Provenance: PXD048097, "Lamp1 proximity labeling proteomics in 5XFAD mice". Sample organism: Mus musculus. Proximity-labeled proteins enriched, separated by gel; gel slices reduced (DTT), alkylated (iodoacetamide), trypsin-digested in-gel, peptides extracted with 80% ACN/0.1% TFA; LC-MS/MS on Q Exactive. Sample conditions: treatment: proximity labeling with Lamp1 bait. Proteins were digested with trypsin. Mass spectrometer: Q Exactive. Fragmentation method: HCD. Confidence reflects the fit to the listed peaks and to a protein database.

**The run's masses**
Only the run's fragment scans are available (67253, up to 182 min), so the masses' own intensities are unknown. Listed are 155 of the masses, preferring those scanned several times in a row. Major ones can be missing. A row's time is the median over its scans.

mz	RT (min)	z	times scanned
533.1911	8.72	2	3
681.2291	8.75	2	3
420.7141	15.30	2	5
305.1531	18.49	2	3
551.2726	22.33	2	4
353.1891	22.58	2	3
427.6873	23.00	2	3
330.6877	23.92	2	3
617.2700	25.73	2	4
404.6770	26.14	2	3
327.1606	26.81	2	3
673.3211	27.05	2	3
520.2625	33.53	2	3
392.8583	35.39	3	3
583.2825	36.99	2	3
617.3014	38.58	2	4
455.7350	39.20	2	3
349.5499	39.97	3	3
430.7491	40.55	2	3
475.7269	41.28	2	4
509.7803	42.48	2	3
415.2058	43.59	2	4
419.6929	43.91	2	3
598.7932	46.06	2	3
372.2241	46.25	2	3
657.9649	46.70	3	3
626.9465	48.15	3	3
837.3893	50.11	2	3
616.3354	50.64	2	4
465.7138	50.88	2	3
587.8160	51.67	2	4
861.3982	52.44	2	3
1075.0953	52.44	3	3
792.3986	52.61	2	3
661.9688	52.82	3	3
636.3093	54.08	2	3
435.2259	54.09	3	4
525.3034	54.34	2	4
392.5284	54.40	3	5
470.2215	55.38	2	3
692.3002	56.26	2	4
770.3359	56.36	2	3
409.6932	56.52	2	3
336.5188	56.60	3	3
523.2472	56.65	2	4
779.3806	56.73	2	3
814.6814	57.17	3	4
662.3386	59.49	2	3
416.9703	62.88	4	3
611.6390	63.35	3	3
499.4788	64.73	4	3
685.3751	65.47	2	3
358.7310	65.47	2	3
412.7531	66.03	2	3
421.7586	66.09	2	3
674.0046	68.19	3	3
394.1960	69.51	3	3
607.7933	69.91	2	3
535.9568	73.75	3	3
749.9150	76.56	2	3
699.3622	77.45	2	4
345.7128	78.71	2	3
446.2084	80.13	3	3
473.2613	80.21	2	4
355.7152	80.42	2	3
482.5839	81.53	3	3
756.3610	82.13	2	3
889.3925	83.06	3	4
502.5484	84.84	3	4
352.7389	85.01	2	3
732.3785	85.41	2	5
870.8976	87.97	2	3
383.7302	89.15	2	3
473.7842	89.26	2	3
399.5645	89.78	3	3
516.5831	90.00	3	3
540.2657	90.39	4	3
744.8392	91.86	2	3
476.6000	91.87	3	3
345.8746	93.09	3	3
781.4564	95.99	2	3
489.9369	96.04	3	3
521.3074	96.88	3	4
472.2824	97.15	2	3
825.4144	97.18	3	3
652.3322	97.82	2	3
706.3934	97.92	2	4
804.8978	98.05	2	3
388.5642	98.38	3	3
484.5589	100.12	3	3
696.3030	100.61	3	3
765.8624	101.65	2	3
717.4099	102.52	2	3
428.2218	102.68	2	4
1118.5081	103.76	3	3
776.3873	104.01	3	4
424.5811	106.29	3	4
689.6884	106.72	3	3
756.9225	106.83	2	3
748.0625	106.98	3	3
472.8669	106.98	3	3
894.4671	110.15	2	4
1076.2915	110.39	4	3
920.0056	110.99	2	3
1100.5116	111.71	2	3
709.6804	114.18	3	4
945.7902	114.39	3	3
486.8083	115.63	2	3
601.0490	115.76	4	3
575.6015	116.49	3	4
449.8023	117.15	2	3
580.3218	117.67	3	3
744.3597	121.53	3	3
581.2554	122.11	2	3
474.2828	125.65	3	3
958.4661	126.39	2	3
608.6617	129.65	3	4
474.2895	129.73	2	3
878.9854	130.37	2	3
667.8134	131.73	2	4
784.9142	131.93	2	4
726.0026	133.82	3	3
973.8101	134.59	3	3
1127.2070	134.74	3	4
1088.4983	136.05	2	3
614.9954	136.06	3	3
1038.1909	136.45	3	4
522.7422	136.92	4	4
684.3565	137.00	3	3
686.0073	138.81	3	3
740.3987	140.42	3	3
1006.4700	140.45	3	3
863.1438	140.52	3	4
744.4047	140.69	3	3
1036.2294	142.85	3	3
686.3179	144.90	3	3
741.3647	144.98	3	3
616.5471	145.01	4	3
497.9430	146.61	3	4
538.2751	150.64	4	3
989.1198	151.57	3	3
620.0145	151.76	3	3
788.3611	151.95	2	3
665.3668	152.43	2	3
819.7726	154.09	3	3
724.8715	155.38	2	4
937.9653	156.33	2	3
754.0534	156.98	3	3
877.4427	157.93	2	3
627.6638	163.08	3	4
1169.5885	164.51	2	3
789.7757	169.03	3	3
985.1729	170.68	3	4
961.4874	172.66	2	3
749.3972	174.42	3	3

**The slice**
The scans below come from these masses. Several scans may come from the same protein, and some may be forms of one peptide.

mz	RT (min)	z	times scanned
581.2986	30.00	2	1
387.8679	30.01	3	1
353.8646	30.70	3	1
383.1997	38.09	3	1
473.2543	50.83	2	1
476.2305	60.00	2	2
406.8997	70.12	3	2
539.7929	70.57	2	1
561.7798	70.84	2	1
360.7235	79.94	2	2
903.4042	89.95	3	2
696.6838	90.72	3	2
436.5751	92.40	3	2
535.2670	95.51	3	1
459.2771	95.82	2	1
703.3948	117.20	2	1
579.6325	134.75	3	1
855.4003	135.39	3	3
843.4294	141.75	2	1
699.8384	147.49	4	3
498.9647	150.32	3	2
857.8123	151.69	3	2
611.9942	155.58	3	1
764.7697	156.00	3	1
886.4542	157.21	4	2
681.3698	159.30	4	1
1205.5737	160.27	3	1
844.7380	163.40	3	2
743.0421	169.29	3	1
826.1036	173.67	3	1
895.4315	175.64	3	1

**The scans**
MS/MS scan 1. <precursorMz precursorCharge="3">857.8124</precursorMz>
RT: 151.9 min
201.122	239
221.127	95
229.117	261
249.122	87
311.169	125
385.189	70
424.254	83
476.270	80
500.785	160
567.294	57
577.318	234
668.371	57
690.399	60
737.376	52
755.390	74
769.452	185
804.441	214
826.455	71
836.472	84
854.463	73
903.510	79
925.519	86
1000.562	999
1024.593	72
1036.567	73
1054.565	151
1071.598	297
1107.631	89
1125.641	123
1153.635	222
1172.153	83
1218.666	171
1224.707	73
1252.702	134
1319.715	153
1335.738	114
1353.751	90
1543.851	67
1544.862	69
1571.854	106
Fragment ions: 201.122 a2 | 221.127 internal TF-CO | 229.117 b2 | 249.122 internal TF | 311.169 internal PVN | 385.189 internal PGMV | 424.254 internal PVNI | 476.270 y4 | 500.785 y9++ | 577.318 y5 | 668.371 b13-H2O++ | 690.399 y6 | 769.452 b7 | 804.441 y7 | 903.510 y8 | 1000.562 y9 | 1036.567 y19++ | 1054.565 b10 | 1071.598 y10 | 1125.641 a11 | 1153.635 b11 | 1172.153 y22++ | 1218.666 y11 | 1224.707 a12 | 1252.702 b12 | 1319.715 y12 | 1335.738 b13-H2O | 1353.751 b13 | 1543.851 a15 | 1544.862 a15 iso1 | 1571.854 b15
Putative IDs:
1. VETGILRPGMVVTFAPVNITTEVK (confidence 99%)

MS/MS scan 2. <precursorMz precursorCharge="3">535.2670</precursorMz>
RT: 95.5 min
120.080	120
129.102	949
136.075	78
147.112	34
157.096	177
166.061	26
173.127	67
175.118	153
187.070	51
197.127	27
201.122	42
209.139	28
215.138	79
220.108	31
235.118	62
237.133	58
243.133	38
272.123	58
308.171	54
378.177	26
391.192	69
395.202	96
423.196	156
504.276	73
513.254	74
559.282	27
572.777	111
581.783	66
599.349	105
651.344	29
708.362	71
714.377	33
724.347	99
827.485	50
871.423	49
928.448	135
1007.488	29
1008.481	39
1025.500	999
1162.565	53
Fragment ions: 175.118 y1 | 513.254 y9++ | 928.448 y8 | 1007.488 y9-H2O | 1008.481 y9-NH3 | 1025.500 y9
Putative IDs:
1. REHRPPC[+57.0215]AQEAPR (confidence 70%)

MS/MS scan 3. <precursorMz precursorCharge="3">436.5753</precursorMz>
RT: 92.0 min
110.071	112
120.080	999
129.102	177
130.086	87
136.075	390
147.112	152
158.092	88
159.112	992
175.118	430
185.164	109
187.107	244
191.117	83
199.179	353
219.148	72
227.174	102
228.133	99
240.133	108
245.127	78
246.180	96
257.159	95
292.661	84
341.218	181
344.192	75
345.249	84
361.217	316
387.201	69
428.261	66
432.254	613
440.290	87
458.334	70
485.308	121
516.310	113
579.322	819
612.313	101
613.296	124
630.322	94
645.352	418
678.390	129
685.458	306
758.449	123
Fragment ions: 120.080 b2-H2O++ | 158.092 y1-NH3 | 159.112 internal SV-CO | 175.118 y1 | 187.107 internal SV | 240.133 b2-NH3 | 245.127 internal PF | 257.159 b2 | 344.192 y3-NH3 | 361.217 y3 | 432.254 y4 | 579.322 y5 | 612.313 b5-H2O | 613.296 b5-NH3 | 630.322 b5 | 678.390 y6
Putative IDs:
1. QKEPFVFASVR (confidence 99%)

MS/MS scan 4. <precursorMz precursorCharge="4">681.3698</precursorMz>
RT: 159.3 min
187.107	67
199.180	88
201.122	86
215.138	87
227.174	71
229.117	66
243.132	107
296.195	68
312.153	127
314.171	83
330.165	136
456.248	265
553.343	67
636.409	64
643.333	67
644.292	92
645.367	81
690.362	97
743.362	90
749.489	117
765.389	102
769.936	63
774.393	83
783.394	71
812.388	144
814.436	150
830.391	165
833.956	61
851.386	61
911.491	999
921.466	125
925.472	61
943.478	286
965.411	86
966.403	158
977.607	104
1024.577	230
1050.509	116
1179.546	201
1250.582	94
Fragment ions: 187.107 internal VS | 199.180 internal LL-CO | 201.122 internal SL | 215.138 internal TI | 227.174 internal LL | 229.117 internal LD | 243.132 internal LE | 312.153 internal LDT-H2O | 314.171 internal LEA | 330.165 internal LDT | 456.248 y8++ | 644.292 b7 | 743.362 b8 | 812.388 b9-H2O | 814.436 y7 | 830.391 b9 | 833.956 y15++ | 911.491 y8 | 925.472 b10-H2O | 943.478 b10 | 1024.577 y9
Putative IDs:
1. KEGNASGVSLLEALDTILPPTRPTDK (confidence 90%)

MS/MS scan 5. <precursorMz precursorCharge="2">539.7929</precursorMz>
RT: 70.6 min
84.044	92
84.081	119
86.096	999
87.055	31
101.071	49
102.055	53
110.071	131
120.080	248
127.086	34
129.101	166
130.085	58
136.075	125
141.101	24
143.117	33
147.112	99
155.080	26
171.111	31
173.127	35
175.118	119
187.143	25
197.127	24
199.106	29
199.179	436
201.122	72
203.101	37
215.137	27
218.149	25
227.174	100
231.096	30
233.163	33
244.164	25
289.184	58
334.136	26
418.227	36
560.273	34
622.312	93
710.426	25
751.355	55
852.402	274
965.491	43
Fragment ions: 84.044 Imm-E-H2O | 84.081 Imm-K-NH3 | 86.096 Imm-L/I | 102.055 Imm-E | 120.080 Imm-F | 129.101 y1-H2O | 130.085 y1-NH3 | 147.112 y1 | 187.143 internal IT-CO | 197.127 internal IT-H2O | 199.179 a2 | 201.122 y2-NH3 | 203.101 internal TE-CO | 215.137 internal IT | 218.149 y2 | 227.174 b2 | 231.096 internal TE | 289.184 y3 | 334.136 internal EGF | 418.227 y4 | 622.312 y6 | 751.355 y7 | 852.402 y8 | 965.491 y9
Putative IDs:
1. IITEGFEAAK (confidence 99%)

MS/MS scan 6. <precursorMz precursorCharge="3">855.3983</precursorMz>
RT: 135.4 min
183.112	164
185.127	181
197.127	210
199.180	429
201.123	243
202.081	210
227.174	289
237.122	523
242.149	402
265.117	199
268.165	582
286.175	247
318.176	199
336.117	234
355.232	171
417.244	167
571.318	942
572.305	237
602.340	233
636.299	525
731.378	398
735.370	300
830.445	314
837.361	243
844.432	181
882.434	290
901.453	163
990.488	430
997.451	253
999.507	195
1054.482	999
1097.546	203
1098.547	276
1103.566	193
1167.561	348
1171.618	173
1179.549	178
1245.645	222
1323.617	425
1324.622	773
Fragment ions: 199.180 a2 | 227.174 b2 | 336.117 internal GYD | 355.232 b3 | 572.305 y5-CH4SO | 636.299 y5 | 735.370 y6 | 844.432 b8 | 882.434 y7 | 901.453 b9 | 990.488 y9-CH4SO | 997.451 y8 | 1054.482 y9 | 1103.566 y10-CH4SO | 1167.561 y10 | 1179.549 b11
Putative IDs:
1. ILQSSSEVGYDAM[+15.9949]LGDFVNM[+15.9949]VEK (confidence 99%)

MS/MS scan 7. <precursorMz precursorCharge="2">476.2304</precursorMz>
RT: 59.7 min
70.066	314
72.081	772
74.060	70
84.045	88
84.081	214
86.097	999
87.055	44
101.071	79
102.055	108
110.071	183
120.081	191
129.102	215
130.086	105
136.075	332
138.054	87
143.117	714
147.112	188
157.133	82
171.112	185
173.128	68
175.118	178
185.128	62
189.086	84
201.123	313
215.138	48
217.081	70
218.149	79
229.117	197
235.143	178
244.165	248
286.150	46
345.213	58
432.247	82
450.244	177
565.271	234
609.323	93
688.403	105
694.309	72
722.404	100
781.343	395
Fragment ions: 84.045 Imm-E-H2O | 86.097 Imm-L/I | 101.071 Imm-Q | 102.055 Imm-E | 120.081 Imm-F | 143.117 a2 | 171.112 b2 | 173.128 internal LS-CO | 175.118 y1 | 189.086 internal SE-CO | 201.123 internal LS | 217.081 internal SE | 286.150 y2-NH3 | 450.244 y3 | 565.271 y4 | 694.309 y5 | 781.343 y6
Putative IDs:
1. GLSEDFQR (confidence 99%)

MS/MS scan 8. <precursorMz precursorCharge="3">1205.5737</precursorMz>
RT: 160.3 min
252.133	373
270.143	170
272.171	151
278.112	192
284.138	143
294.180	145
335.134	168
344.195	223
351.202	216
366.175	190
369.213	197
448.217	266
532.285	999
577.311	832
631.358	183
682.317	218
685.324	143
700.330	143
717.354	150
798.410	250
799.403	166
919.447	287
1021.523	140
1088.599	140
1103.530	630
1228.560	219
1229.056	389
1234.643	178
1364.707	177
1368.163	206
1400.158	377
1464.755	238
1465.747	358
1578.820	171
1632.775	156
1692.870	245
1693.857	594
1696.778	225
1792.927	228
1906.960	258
Fragment ions: 252.133 internal PAT-H2O | 270.143 internal PAT | 294.180 y2 | 335.134 internal GYN | 344.195 internal VPF | 369.213 internal PATV | 448.217 b4 | 577.311 y4 | 700.330 b7-NH3 | 717.354 b7 | 798.410 b8-H2O | 799.403 b8-NH3 | 919.447 y7 | 1103.530 y9 | 1228.560 y21++ | 1229.056 y21++ iso1 | 1400.158 y24++ | 1632.775 y29-NH3++
Putative IDs:
1. IGYNPATVPFVPISGWHGDNM[+15.9949]LEPSPNMPWFK (confidence 90%)

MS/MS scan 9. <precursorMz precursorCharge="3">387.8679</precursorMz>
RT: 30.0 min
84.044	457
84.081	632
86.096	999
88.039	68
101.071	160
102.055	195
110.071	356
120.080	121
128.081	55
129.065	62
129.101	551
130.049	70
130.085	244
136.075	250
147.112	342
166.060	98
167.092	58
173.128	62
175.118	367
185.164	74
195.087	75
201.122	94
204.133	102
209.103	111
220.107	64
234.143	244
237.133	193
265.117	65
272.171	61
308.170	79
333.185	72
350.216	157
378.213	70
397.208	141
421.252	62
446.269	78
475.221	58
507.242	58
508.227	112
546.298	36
Fragment ions: 84.044 Imm-E-H2O | 84.081 Imm-K-NH3 | 86.096 Imm-L/I | 101.071 Imm-Q | 102.055 Imm-E | 110.071 Imm-H | 129.101 y1-H2O | 130.085 y1-NH3 | 136.075 Imm-Y | 147.112 y1 | 185.164 a2 | 209.103 internal HA | 234.143 y2 | 237.133 internal VH | 308.170 internal VHA | 350.216 b3 | 397.208 y3 | 421.252 b4 | 475.221 y8++
Putative IDs:
1. LVHASEQYSK (confidence 99%)

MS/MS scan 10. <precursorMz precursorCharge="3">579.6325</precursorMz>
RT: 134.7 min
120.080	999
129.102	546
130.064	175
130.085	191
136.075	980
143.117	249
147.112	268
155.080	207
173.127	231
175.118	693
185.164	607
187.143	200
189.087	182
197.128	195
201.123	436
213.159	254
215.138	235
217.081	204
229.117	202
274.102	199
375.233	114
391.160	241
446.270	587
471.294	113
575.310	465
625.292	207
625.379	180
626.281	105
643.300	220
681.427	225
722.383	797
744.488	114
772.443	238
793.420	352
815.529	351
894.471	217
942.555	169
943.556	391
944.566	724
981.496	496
Fragment ions: 120.080 Imm-F | 175.118 y1 | 375.233 y3 | 446.270 y4 | 575.310 y5 | 625.292 b6-H2O | 626.281 b6-NH3 | 643.300 b6 | 722.383 y6 | 793.420 y7 | 894.471 y8 | 981.496 y9
Putative IDs:
1. QADVQTLSTAFEAVTR (confidence 99%)

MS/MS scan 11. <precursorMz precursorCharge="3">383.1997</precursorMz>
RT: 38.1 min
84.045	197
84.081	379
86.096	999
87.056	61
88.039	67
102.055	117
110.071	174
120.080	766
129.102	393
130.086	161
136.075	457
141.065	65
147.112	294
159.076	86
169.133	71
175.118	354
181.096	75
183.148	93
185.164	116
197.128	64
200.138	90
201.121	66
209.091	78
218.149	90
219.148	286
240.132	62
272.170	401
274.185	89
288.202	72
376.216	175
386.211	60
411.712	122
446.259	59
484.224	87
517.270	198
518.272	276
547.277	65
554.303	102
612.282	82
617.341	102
Fragment ions: 84.045 Imm-E-H2O | 86.096 Imm-L/I | 88.039 Imm-D | 102.055 a1 | 110.071 Imm-H | 175.118 y1 | 209.091 b2-H2O | 411.712 y7++ | 484.224 y4 | 612.282 y5
Putative IDs:
1. EPVPLQHGDR (confidence 80%)

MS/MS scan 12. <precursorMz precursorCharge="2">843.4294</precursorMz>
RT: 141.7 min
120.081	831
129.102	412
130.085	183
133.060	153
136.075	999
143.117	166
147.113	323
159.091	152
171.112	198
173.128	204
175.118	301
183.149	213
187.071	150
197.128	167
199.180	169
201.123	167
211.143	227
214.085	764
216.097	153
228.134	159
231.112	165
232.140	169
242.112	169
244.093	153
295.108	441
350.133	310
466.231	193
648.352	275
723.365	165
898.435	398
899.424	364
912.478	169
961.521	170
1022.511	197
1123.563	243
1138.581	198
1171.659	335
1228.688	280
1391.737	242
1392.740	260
Fragment ions: 120.081 Imm-F | 129.102 y1-H2O | 130.085 y1-NH3 | 136.075 Imm-Y | 147.113 y1 | 231.112 b2-CH4SO | 295.108 b2 | 648.352 y6 | 961.521 y9 | 1171.659 y11 | 1228.688 y12 | 1391.737 y13 | 1392.740 y13 iso1
Putative IDs:
1. FM[+15.9949]YGPLDVVTLTGEK (confidence 90%)

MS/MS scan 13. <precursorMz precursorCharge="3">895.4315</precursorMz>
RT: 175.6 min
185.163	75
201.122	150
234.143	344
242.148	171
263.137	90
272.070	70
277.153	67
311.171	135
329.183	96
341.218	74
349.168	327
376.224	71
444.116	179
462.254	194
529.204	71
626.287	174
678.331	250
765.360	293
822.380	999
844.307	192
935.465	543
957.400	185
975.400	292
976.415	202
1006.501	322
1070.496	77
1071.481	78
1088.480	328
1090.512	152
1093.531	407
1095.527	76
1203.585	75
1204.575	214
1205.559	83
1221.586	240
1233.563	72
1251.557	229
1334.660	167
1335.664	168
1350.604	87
Fragment ions: 234.143 y2 | 242.148 internal IQ | 263.137 internal YV | 272.070 b2-H2O | 277.153 internal LY | 311.171 internal IQS-H2O | 329.183 internal IQS | 341.218 internal VIQ | 349.168 y3 | 376.224 internal LYV | 444.116 b4-H2O | 462.254 y4 | 678.331 y6 | 765.360 y7 | 822.380 y8 | 844.307 b8-H2O | 935.465 y9 | 957.400 b9-H2O | 975.400 b9 | 1006.501 y10 | 1088.480 b10 | 1093.531 y11 | 1203.585 y12-H2O | 1204.575 y12-NH3 | 1221.586 y12 | 1251.557 b11 | 1334.660 y13 | 1335.664 y13 iso1 | 1350.604 b12
Putative IDs:
1. EC[+57.0215]DGLTDALLYVIQSALGSSEIDSK (confidence 90%)

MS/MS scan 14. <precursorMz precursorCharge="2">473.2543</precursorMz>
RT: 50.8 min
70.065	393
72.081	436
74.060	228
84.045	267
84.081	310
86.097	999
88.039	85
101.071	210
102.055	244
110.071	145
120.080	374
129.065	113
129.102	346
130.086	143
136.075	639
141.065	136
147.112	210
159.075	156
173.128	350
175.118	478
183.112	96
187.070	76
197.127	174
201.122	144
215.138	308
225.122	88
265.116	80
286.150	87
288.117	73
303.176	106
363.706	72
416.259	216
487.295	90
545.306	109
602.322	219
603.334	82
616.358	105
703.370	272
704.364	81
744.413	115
Fragment ions: 74.060 Imm-T | 84.045 Imm-E-H2O | 86.097 Imm-L/I | 101.071 Imm-Q | 102.055 a1 | 175.118 y1 | 215.138 a2 | 225.122 b2-H2O | 286.150 y2-NH3 | 288.117 internal TGE | 303.176 y2 | 416.259 y3 | 545.306 y4 | 602.322 y5 | 703.370 y6
Putative IDs:
1. ELTGELQR (confidence 99%)

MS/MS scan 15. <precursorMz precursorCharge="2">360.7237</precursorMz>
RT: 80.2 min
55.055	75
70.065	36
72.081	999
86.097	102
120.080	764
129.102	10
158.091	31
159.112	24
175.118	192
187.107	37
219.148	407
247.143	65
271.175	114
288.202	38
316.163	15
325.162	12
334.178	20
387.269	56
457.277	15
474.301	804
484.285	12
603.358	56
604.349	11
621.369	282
Fragment ions: none
Putative IDs: none found

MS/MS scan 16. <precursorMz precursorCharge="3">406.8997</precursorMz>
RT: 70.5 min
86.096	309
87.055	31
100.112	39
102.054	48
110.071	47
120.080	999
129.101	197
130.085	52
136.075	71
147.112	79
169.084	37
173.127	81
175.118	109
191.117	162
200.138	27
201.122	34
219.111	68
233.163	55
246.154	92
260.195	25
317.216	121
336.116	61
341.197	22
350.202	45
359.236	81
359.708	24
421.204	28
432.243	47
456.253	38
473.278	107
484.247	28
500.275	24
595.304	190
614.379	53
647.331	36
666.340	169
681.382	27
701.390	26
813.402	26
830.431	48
Fragment ions: 86.096 Imm-L/I | 87.055 Imm-N | 102.054 Imm-E | 120.080 Imm-F | 175.118 y1 | 233.163 a2 | 246.154 y2 | 359.236 y3 | 456.253 y4-NH3 | 473.278 y4 | 647.331 b5 | 701.390 y6 | 813.402 y7-NH3 | 830.431 y7
Putative IDs:
1. FLKEEVNIAR (confidence 99%)
Probable second peptide in the scan: FAYDGLK, charge 2, m/z 407.21; its peaks: 147.112 y1 | 219.111 b2 | 260.195 y2 | 317.216 y3 | 432.243 y4 | 595.304 y5 | 666.340 y6

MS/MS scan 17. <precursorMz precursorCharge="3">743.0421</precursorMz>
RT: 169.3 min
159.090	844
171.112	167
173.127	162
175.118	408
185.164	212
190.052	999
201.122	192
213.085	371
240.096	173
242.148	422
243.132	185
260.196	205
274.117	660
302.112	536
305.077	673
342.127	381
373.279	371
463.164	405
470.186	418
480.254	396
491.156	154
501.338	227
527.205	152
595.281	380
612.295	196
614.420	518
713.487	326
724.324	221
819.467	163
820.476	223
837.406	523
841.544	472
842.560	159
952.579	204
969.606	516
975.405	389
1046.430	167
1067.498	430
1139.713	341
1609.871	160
Fragment ions: 159.090 Imm-W | 171.112 internal GL | 190.052 b1 | 213.085 internal PD | 242.148 internal LQ | 260.196 y2 | 274.117 internal DW-CO | 302.112 internal DW | 305.077 b2 | 342.127 internal PDE | 373.279 y3 | 463.164 a3 | 470.186 internal QPDE | 491.156 b3 | 501.338 y4 | 527.205 internal PDEQG | 614.420 y5 | 713.487 y6 | 841.544 y7 | 952.579 y8-NH3 | 969.606 y8 | 1139.713 y10
Putative IDs:
1. [+42.0106]-M[+15.9949]DWQPDEQGLQQVLQLLK (confidence 99%)
Probable second peptide in the scan: SPAPSSDFADAITELEDAFSR, charge 3, m/z 742.68; its peaks: 175.118 y1 | 480.254 y4 | 595.281 y5 | 724.324 y6 | 837.406 y7 | 975.405 b10 | 1046.430 b11 | 1067.498 y9

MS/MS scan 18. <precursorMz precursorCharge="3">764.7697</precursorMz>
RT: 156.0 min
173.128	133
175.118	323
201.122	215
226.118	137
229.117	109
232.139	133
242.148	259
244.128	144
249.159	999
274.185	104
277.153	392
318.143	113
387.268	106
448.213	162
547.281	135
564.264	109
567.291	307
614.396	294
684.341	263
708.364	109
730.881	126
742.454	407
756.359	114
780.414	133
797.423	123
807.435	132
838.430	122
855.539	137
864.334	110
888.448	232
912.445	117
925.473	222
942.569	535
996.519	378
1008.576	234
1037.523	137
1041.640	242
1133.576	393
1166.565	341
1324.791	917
Fragment ions: 173.128 internal SL-CO | 175.118 y1 | 201.122 internal SL | 229.117 internal LD | 244.128 internal DK | 249.159 a2 | 274.185 y2 | 277.153 b2 | 387.268 y3 | 614.396 y5 | 742.454 y6 | 855.539 y7 | 942.569 y8 | 1008.576 y18++ | 1041.640 y9 | 1324.791 y12
Putative IDs:
1. YIFTSLDKPSVVSLQNLIVR (confidence 99%)
Probable second peptide in the scan: LQVEHTVTEEITDVDLVHAQIHVSEGR, charge 4, m/z 764.40; its peaks: 232.139 y2 | 242.148 b2 | 448.213 y4 | 547.281 y5 | 684.341 y6 | 708.364 b6 | 797.423 y7 | 807.435 b7 | 996.519 y9 | 1037.523 b9 | 1133.576 y10 | 1166.565 b10

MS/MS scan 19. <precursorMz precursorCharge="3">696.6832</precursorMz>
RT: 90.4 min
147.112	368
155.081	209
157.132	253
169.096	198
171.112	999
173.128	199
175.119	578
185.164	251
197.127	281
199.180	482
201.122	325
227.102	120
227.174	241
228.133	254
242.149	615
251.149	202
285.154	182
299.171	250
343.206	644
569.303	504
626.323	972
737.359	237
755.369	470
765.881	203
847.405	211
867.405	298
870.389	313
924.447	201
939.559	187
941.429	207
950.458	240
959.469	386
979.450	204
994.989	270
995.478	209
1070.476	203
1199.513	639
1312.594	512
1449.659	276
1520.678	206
Fragment ions: 155.081 internal GP | 169.096 internal PA | 171.112 b2 | 175.119 y1 | 227.102 internal PE | 228.133 internal IN | 242.149 b3 | 251.149 internal HL | 285.154 y5++ | 299.171 internal AIN | 343.206 y3 | 569.303 y5 | 626.323 y6 | 737.359 y7-H2O | 755.369 y7 | 867.405 y16++ | 870.389 y8 | 941.429 y9 | 950.458 y18-H2O++ | 959.469 y18++ | 994.989 y19++ | 1070.476 y10 | 1199.513 y11 | 1312.594 y12 | 1449.659 y13 | 1520.678 y14
Putative IDs:
1. VAAINVAHLEEADEGPEPAR (confidence 99%)

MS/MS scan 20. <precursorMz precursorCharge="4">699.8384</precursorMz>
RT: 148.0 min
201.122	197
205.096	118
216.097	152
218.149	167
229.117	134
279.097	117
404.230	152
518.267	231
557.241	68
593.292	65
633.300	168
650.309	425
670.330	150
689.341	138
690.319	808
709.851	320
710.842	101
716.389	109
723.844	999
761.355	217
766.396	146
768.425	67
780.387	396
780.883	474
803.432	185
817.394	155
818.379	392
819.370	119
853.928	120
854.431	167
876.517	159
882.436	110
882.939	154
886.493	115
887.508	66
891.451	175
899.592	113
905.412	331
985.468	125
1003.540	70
Fragment ions: 201.122 y2-NH3 | 205.096 internal FG | 216.097 b3 | 218.149 y2 | 404.230 y3 | 518.267 y4 | 557.241 b6 | 593.292 b11++ | 633.300 y5 | 650.309 b12++ | 670.330 b7 | 690.319 y6 | 723.844 b13++ | 761.355 y7 | 780.387 b14++ | 780.883 b14++ iso1 | 817.394 b8 | 818.379 y8 | 853.928 b15++ | 854.431 b15++ iso1 | 882.436 b16++ | 882.939 b16++ iso1 | 905.412 y9
Putative IDs:
1. SGAFGHLFRPDNFIFGQSGAGN[+0.9840]NWAK (confidence 75%)
2. SGAFGHLFRPDNFIFGQSGAGNN[+0.9840]WAK (confidence 20%)
Positional isomers that this scan does not fully resolve.

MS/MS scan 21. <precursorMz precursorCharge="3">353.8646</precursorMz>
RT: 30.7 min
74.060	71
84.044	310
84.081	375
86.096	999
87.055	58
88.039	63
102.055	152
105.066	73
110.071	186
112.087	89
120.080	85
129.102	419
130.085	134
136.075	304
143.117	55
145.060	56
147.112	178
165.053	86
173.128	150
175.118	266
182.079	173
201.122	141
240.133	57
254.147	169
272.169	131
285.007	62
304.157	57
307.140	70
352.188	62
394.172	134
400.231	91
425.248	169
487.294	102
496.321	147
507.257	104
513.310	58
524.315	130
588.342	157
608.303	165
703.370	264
Fragment ions: 74.060 Imm-T | 84.081 Imm-K-NH3 | 86.096 Imm-L/I | 88.039 Imm-D | 112.087 Imm-R-NH3 | 129.102 a2 | 175.118 y1 | 272.169 y2 | 352.188 y6++ | 487.294 y4 | 588.342 y5 | 703.370 y6
Putative IDs:
1. VGSLDTSKPR (confidence 99%)

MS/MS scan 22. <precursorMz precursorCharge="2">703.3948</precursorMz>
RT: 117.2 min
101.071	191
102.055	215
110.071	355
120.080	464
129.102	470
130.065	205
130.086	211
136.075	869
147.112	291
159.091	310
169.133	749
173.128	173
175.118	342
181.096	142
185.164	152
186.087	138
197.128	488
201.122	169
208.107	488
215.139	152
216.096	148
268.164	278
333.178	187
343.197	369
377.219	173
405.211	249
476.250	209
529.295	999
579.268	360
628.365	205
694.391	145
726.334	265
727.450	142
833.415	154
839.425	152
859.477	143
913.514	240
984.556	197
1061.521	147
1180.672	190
Fragment ions: 101.071 a1 | 129.102 y1-H2O | 130.086 y1-NH3 | 147.112 y1 | 159.091 Imm-W | 208.107 b2-H2O | 268.164 internal PVA | 333.178 y3 | 405.211 b4-NH3 | 476.250 b5-NH3 | 529.295 y5 | 628.365 y6 | 694.391 precursor-H2O++ | 859.477 b8-H2O | 913.514 y8 | 984.556 y9 | 1180.672 y11
Putative IDs:
1. QPPVAWVVPVADK (confidence 99%)

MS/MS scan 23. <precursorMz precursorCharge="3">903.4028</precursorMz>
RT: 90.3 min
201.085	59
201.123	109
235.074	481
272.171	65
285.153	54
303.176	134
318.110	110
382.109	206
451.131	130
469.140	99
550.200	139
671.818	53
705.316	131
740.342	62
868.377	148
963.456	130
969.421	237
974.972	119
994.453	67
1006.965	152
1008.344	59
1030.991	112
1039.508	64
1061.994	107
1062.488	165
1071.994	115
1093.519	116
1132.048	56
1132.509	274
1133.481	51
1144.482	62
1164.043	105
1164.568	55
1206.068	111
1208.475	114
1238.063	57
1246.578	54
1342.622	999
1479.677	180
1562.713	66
Fragment ions: 201.123 internal SL | 303.176 y2 | 382.109 b3 | 451.131 b4-H2O | 469.140 b4 | 550.200 b5-H2O | 671.818 y11++ | 705.316 y6 | 740.342 y12++ | 868.377 y7 | 963.456 y16++ | 969.421 y8 | 974.972 y17-CH4SO++ | 1006.965 y17++ | 1061.994 y18-H2O++ | 1062.488 y18-NH3++ | 1132.048 y20-CH4SO++ | 1164.043 y20++ | 1342.622 y11 | 1479.677 y12 | 1562.713 y13-CH4SO
Putative IDs:
1. SMM[+31.9898]SVQSSLVM[+15.9949]HPIYTYGSEEQR (confidence 60%)
2. SM[+31.9898]MSVQSSLVM[+15.9949]HPIYTYGSEEQR (confidence 30%)
Positional isomers that this scan does not fully resolve.

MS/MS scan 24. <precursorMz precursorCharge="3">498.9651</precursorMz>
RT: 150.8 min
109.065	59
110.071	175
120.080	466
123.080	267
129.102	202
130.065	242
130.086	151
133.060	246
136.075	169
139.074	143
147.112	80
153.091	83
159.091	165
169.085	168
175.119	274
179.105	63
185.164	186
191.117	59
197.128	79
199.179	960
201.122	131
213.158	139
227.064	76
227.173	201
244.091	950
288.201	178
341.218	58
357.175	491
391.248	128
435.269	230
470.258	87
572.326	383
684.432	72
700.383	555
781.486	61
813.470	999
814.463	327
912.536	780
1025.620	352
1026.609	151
Fragment ions: 110.071 Imm-H | 120.080 Imm-F | 175.119 y1 | 185.164 internal LV-CO | 199.179 a2 | 213.158 internal LV | 227.173 b2 | 244.091 internal DQ | 288.201 y2 | 341.218 internal QLV | 357.175 internal LDQ | 435.269 y3 | 470.258 b4 | 572.326 y4 | 700.383 y5 | 813.470 y6 | 912.536 y7 | 1025.620 y8
Putative IDs:
1. LLDQLVLQHFLR (confidence 99%)

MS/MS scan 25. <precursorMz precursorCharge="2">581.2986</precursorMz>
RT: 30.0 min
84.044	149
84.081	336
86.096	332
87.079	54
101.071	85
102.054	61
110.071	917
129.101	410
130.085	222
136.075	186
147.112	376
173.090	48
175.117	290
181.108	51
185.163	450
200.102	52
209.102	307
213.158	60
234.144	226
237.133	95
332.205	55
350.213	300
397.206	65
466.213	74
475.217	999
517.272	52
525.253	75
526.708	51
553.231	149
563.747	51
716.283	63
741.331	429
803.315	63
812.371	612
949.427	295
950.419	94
Same neutral mass as scan 9, at another charge and at about the same time. The peaks in common include that scan's b3, y1, y2, y3 and y8++.
Fragment ions: 84.044 Imm-E-H2O | 84.081 Imm-K-NH3 | 86.096 Imm-L/I | 101.071 Imm-Q | 102.054 Imm-E | 110.071 Imm-H | 129.101 y1-H2O | 130.085 y1-NH3 | 136.075 Imm-Y | 147.112 y1 | 181.108 internal HA-CO | 185.163 a2 | 209.102 internal HA | 213.158 b2 | 234.144 y2 | 237.133 internal VH | 332.205 b3-H2O | 350.213 b3 | 397.206 y3 | 466.213 y8-H2O++ | 475.217 y8++ | 525.253 y4 | 741.331 y6 | 812.371 y7 | 949.427 y8
Putative IDs:
1. LVHASEQYSK (confidence 99%)

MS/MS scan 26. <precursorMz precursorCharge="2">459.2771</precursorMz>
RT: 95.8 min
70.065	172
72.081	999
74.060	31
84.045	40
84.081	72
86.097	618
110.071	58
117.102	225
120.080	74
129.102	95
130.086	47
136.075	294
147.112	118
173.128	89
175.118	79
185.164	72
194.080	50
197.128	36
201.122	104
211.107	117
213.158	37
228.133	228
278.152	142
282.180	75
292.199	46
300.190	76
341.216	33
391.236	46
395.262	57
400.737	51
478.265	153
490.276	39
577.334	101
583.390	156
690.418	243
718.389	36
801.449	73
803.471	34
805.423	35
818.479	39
Fragment ions: 72.081 Imm-V | 84.045 Imm-Q-NH3 | 84.081 Imm-K-NH3 | 86.097 Imm-L/I | 129.102 y1-H2O | 130.086 y1-NH3 | 147.112 y1 | 173.128 internal SI-CO | 185.164 internal LV-CO | 201.122 internal SI | 211.107 b2-NH3 | 213.158 internal LV | 228.133 b2 | 278.152 y2 | 282.180 internal LVS-H2O | 300.190 internal LVS | 341.216 b3 | 391.236 y3 | 400.737 y7-H2O++ | 478.265 y4 | 577.334 y5 | 690.418 y6 | 801.449 y7-NH3 | 818.479 y7
Putative IDs:
1. VQLVSIMK (confidence 99%)

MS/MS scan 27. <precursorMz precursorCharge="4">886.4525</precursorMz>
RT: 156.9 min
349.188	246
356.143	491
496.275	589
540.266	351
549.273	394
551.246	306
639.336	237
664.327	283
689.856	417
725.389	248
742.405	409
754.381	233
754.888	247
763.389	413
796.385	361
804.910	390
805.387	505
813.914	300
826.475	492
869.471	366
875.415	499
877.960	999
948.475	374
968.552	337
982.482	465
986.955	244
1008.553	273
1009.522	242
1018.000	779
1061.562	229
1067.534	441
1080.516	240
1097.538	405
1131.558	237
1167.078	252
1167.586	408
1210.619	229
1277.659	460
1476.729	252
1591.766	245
Fragment ions: 349.188 y3 | 356.143 internal PEE | 496.275 internal PVTTP | 540.266 b10-H2O++ | 549.273 b10++ | 551.246 y5 | 664.327 y6 | 742.405 b7 | 754.888 b14++ | 796.385 y15++ | 875.415 y17++ | 948.475 y9 | 982.482 y19++ | 1018.000 y20++ | 1061.562 y10 | 1067.534 y21++ | 1080.516 b10-NH3 | 1097.538 b10 | 1131.558 y22++ | 1167.078 y23++ | 1167.586 y23++ iso1 | 1210.619 b11 | 1476.729 y14 | 1591.766 y15
Putative IDs:
1. QSKPVTTPEEIAQVATISAN[+0.9840]GDKDIGNIISDAMK (confidence 90%)

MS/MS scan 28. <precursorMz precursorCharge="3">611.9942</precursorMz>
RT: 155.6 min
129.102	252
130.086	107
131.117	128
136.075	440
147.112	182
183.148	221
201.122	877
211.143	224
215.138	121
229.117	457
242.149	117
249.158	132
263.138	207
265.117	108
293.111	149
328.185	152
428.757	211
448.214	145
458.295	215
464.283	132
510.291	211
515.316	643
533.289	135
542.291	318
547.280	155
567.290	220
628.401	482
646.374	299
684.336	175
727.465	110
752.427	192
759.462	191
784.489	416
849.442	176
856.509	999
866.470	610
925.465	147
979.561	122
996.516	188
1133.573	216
Fragment ions: 129.102 y1-H2O | 130.086 y1-NH3 | 136.075 Imm-Y | 147.112 y1 | 201.122 a2 | 229.117 b2 | 249.158 y5-H2O++ | 328.185 b3 | 458.295 y4 | 515.316 y5 | 628.401 y6 | 727.465 y7 | 784.489 y8
Putative IDs:
1. DIVYEMGELGVLGPTIK (confidence 99%)
Probable second peptide in the scan: KEGGLGPLNIPLLADVTK, charge 3, m/z 612.36; its peaks: 533.289 y5 | 542.291 b6 | 646.374 y6 | 752.427 b8 | 759.462 y7 | 856.509 y8 | 866.470 b9

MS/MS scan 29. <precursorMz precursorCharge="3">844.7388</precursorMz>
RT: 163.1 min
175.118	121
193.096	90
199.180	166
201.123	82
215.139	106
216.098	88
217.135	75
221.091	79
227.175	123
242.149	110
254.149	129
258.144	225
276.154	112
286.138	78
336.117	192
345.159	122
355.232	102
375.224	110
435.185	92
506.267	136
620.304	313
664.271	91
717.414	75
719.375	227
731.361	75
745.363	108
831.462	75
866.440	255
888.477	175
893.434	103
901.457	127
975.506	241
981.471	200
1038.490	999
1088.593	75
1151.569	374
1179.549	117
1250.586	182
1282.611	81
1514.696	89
Compared with scan 6, this peptide measures about 31.98 Da lighter. Recurring here: that scan's b2, b3, b9 and b11.
Fragment ions: 193.096 internal GY-CO | 199.180 a2 | 216.098 internal QS | 221.091 internal GY | 227.175 b2 | 242.149 internal LQ | 258.144 y2-H2O | 276.154 y2 | 286.138 internal EVG | 336.117 internal GYD | 345.159 internal VNM | 355.232 b3 | 375.224 y3 | 435.185 internal VGYD | 506.267 y4 | 620.304 y5 | 719.375 y6 | 745.363 b7 | 866.440 y7 | 901.457 b9 | 981.471 y8 | 1038.490 y9 | 1151.569 y10 | 1179.549 b11 | 1250.586 b12 | 1282.611 y11
Putative IDs:
1. ILQSSSEVGYDAMLGDFVNMVEK (confidence 99%)
Probable second peptide in the scan: LTGLTSSIPDM[+15.9949]ILGHLFSQEELSGNSELIQK, charge 4, m/z 844.19; its peaks: 215.139 b2 | 717.414 y6 | 888.477 y8 | 975.506 y9 | 1088.593 y10

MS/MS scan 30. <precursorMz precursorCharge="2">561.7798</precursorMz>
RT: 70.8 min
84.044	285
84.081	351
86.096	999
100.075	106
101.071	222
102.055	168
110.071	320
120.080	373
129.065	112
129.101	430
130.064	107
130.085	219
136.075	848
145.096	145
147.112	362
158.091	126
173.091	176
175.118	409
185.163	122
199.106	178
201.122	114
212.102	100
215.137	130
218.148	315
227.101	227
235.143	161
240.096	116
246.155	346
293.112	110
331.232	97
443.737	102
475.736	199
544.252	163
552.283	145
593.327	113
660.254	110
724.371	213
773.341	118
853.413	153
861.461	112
Fragment ions: 84.044 Imm-E-H2O | 84.081 Imm-K-NH3 | 86.096 Imm-L/I | 102.055 Imm-E | 129.101 y1-H2O | 130.085 y1-NH3 | 145.096 a2 | 147.112 y1 | 173.091 b2 | 443.737 y8-CH4SO++ | 475.736 y8++ | 593.327 y5 | 724.371 y6 | 853.413 y7
Putative IDs:
1. ATPEMVSM[+15.9949]LK (confidence 90%)
2. ATPEM[+15.9949]VSMLK (confidence 5%)
Positional isomers that this scan does not fully resolve.

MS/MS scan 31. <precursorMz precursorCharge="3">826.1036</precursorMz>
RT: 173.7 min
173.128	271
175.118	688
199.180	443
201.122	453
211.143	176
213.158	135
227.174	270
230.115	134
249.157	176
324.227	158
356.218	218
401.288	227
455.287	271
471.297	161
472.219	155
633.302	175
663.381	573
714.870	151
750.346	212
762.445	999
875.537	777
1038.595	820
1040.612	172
Fragment ions: 175.118 y1 | 199.180 a2 | 213.158 internal VL | 227.174 b2 | 356.218 b3 | 401.288 y3 | 455.287 b4 | 663.381 y5 | 762.445 y6 | 875.537 y7 | 1038.595 y8
Putative IDs:
1. LIEVLDDPAEDNLYLVFDLLR isolated at M+1 (confidence 75%)
2. LIEVLDDPAEDN[+0.9840]LYLVFDLLR (confidence 15%)
Deamidation and a 13C precursor both add about 1 Da.

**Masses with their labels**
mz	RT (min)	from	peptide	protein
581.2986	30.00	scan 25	LVHASEQYSK	Ctnnd2
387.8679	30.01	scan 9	LVHASEQYSK	Ctnnd2
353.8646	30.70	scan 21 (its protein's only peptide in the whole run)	VGSLDTSKPR	Slc45a1 (rests on one peptide)
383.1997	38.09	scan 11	EPVPLQHGDR (uncertain)	Vcpip1, if the peptide is right
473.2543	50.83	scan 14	ELTGELQR	Trim32
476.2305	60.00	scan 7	GLSEDFQR	Ncdn
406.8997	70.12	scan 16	FLKEEVNIAR	Septin3
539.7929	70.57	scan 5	IITEGFEAAK	Cct6a
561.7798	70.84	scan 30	ATPEMVSM[+15.9949]LK (site uncertain)	Gcdh
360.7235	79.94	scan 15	unknown	-
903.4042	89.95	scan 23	SMM[+31.9898]SVQSSLVM[+15.9949]HPIYTYGSEEQR (site uncertain)	Gcdh
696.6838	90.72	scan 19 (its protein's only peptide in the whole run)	VAAINVAHLEEADEGPEPAR	Camkk1 (rests on one peptide)
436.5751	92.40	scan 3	QKEPFVFASVR	Ncdn
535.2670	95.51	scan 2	REHRPPC[+57.0215]AQEAPR (uncertain)	Sqstm1, if the peptide is right
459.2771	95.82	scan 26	VQLVSIMK	Ncdn
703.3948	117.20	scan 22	QPPVAWVVPVADK	Eps15l1
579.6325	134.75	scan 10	QADVQTLSTAFEAVTR	Pitpnm1
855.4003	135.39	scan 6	ILQSSSEVGYDAM[+15.9949]LGDFVNM[+15.9949]VEK	Hspd1
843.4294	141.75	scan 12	FM[+15.9949]YGPLDVVTLTGEK	Pitpnm1
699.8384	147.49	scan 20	SGAFGHLFRPDNFIFGQSGAGN[+0.9840]NWAK (site uncertain)	Tubb3
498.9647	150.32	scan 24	LLDQLVLQHFLR	Sptbn4
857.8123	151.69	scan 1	VETGILRPGMVVTFAPVNITTEVK	Eef1a2
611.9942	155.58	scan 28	DIVYEMGELGVLGPTIK	Gcdh
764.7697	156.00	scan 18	YIFTSLDKPSVVSLQNLIVR	Arhgef2
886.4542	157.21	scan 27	QSKPVTTPEEIAQVATISAN[+0.9840]GDKDIGNIISDAMK	Hspd1
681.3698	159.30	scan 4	KEGNASGVSLLEALDTILPPTRPTDK	Eef1a2
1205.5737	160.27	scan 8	IGYNPATVPFVPISGWHGDNM[+15.9949]LEPSPNMPWFK	Eef1a2
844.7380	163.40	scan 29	ILQSSSEVGYDAMLGDFVNMVEK	Hspd1
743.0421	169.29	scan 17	[+42.0106]-M[+15.9949]DWQPDEQGLQQVLQLLK	Tnpo2
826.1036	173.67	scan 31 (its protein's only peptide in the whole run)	LIEVLDDPAEDNLYLVFDLLR isolated at M+1 (uncertain)	Camkk1 (rests on one peptide)
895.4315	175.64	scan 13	EC[+57.0215]DGLTDALLYVIQSALGSSEIDSK	Ctnnd2

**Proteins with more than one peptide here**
- Scans 1, 4 and 8: 3 peptides of Elongation factor 1-alpha 2 (Eef1a2, P62631). These scans cover residues 181-212, 219-244 and 267-290 of its 463 residues.
- Scans 3, 7 and 26: 3 peptides of Neurochondrin (Ncdn, Q9Z0E0). These scans cover residues 224-231, 362-369 and 387-397 of its 729 residues.
- Scans 6, 27 and 29: 2 peptides of 60 kDa heat shock protein, mitochondrial (Hspd1, P63038). These scans cover residues 158-191 and 494-516 of its 573 residues.
- Scans 9, 13 and 25: 2 peptides of Catenin delta-2 (Ctnnd2, O35927). These scans cover residues 362-371 and 732-756 of its 1247 residues.
- Scans 10 and 12: 2 peptides of Membrane-associated phosphatidylinositol transfer protein 1 (Pitpnm1, O35954). These scans cover residues 450-465 and 938-952 of its 1243 residues.
- Scans 19 and 31: 2 peptides of Calcium/calmodulin-dependent protein kinase kinase 1 (Camkk1, Q8VBY2). These scans cover residues 20-39 and 214-234 of its 505 residues.
- Scans 23, 28 and 30: 3 peptides of Glutaryl-CoA dehydrogenase, mitochondrial (Gcdh, Q60759). These scans cover residues 95-111, 139-161 and 362-371 of its 438 residues.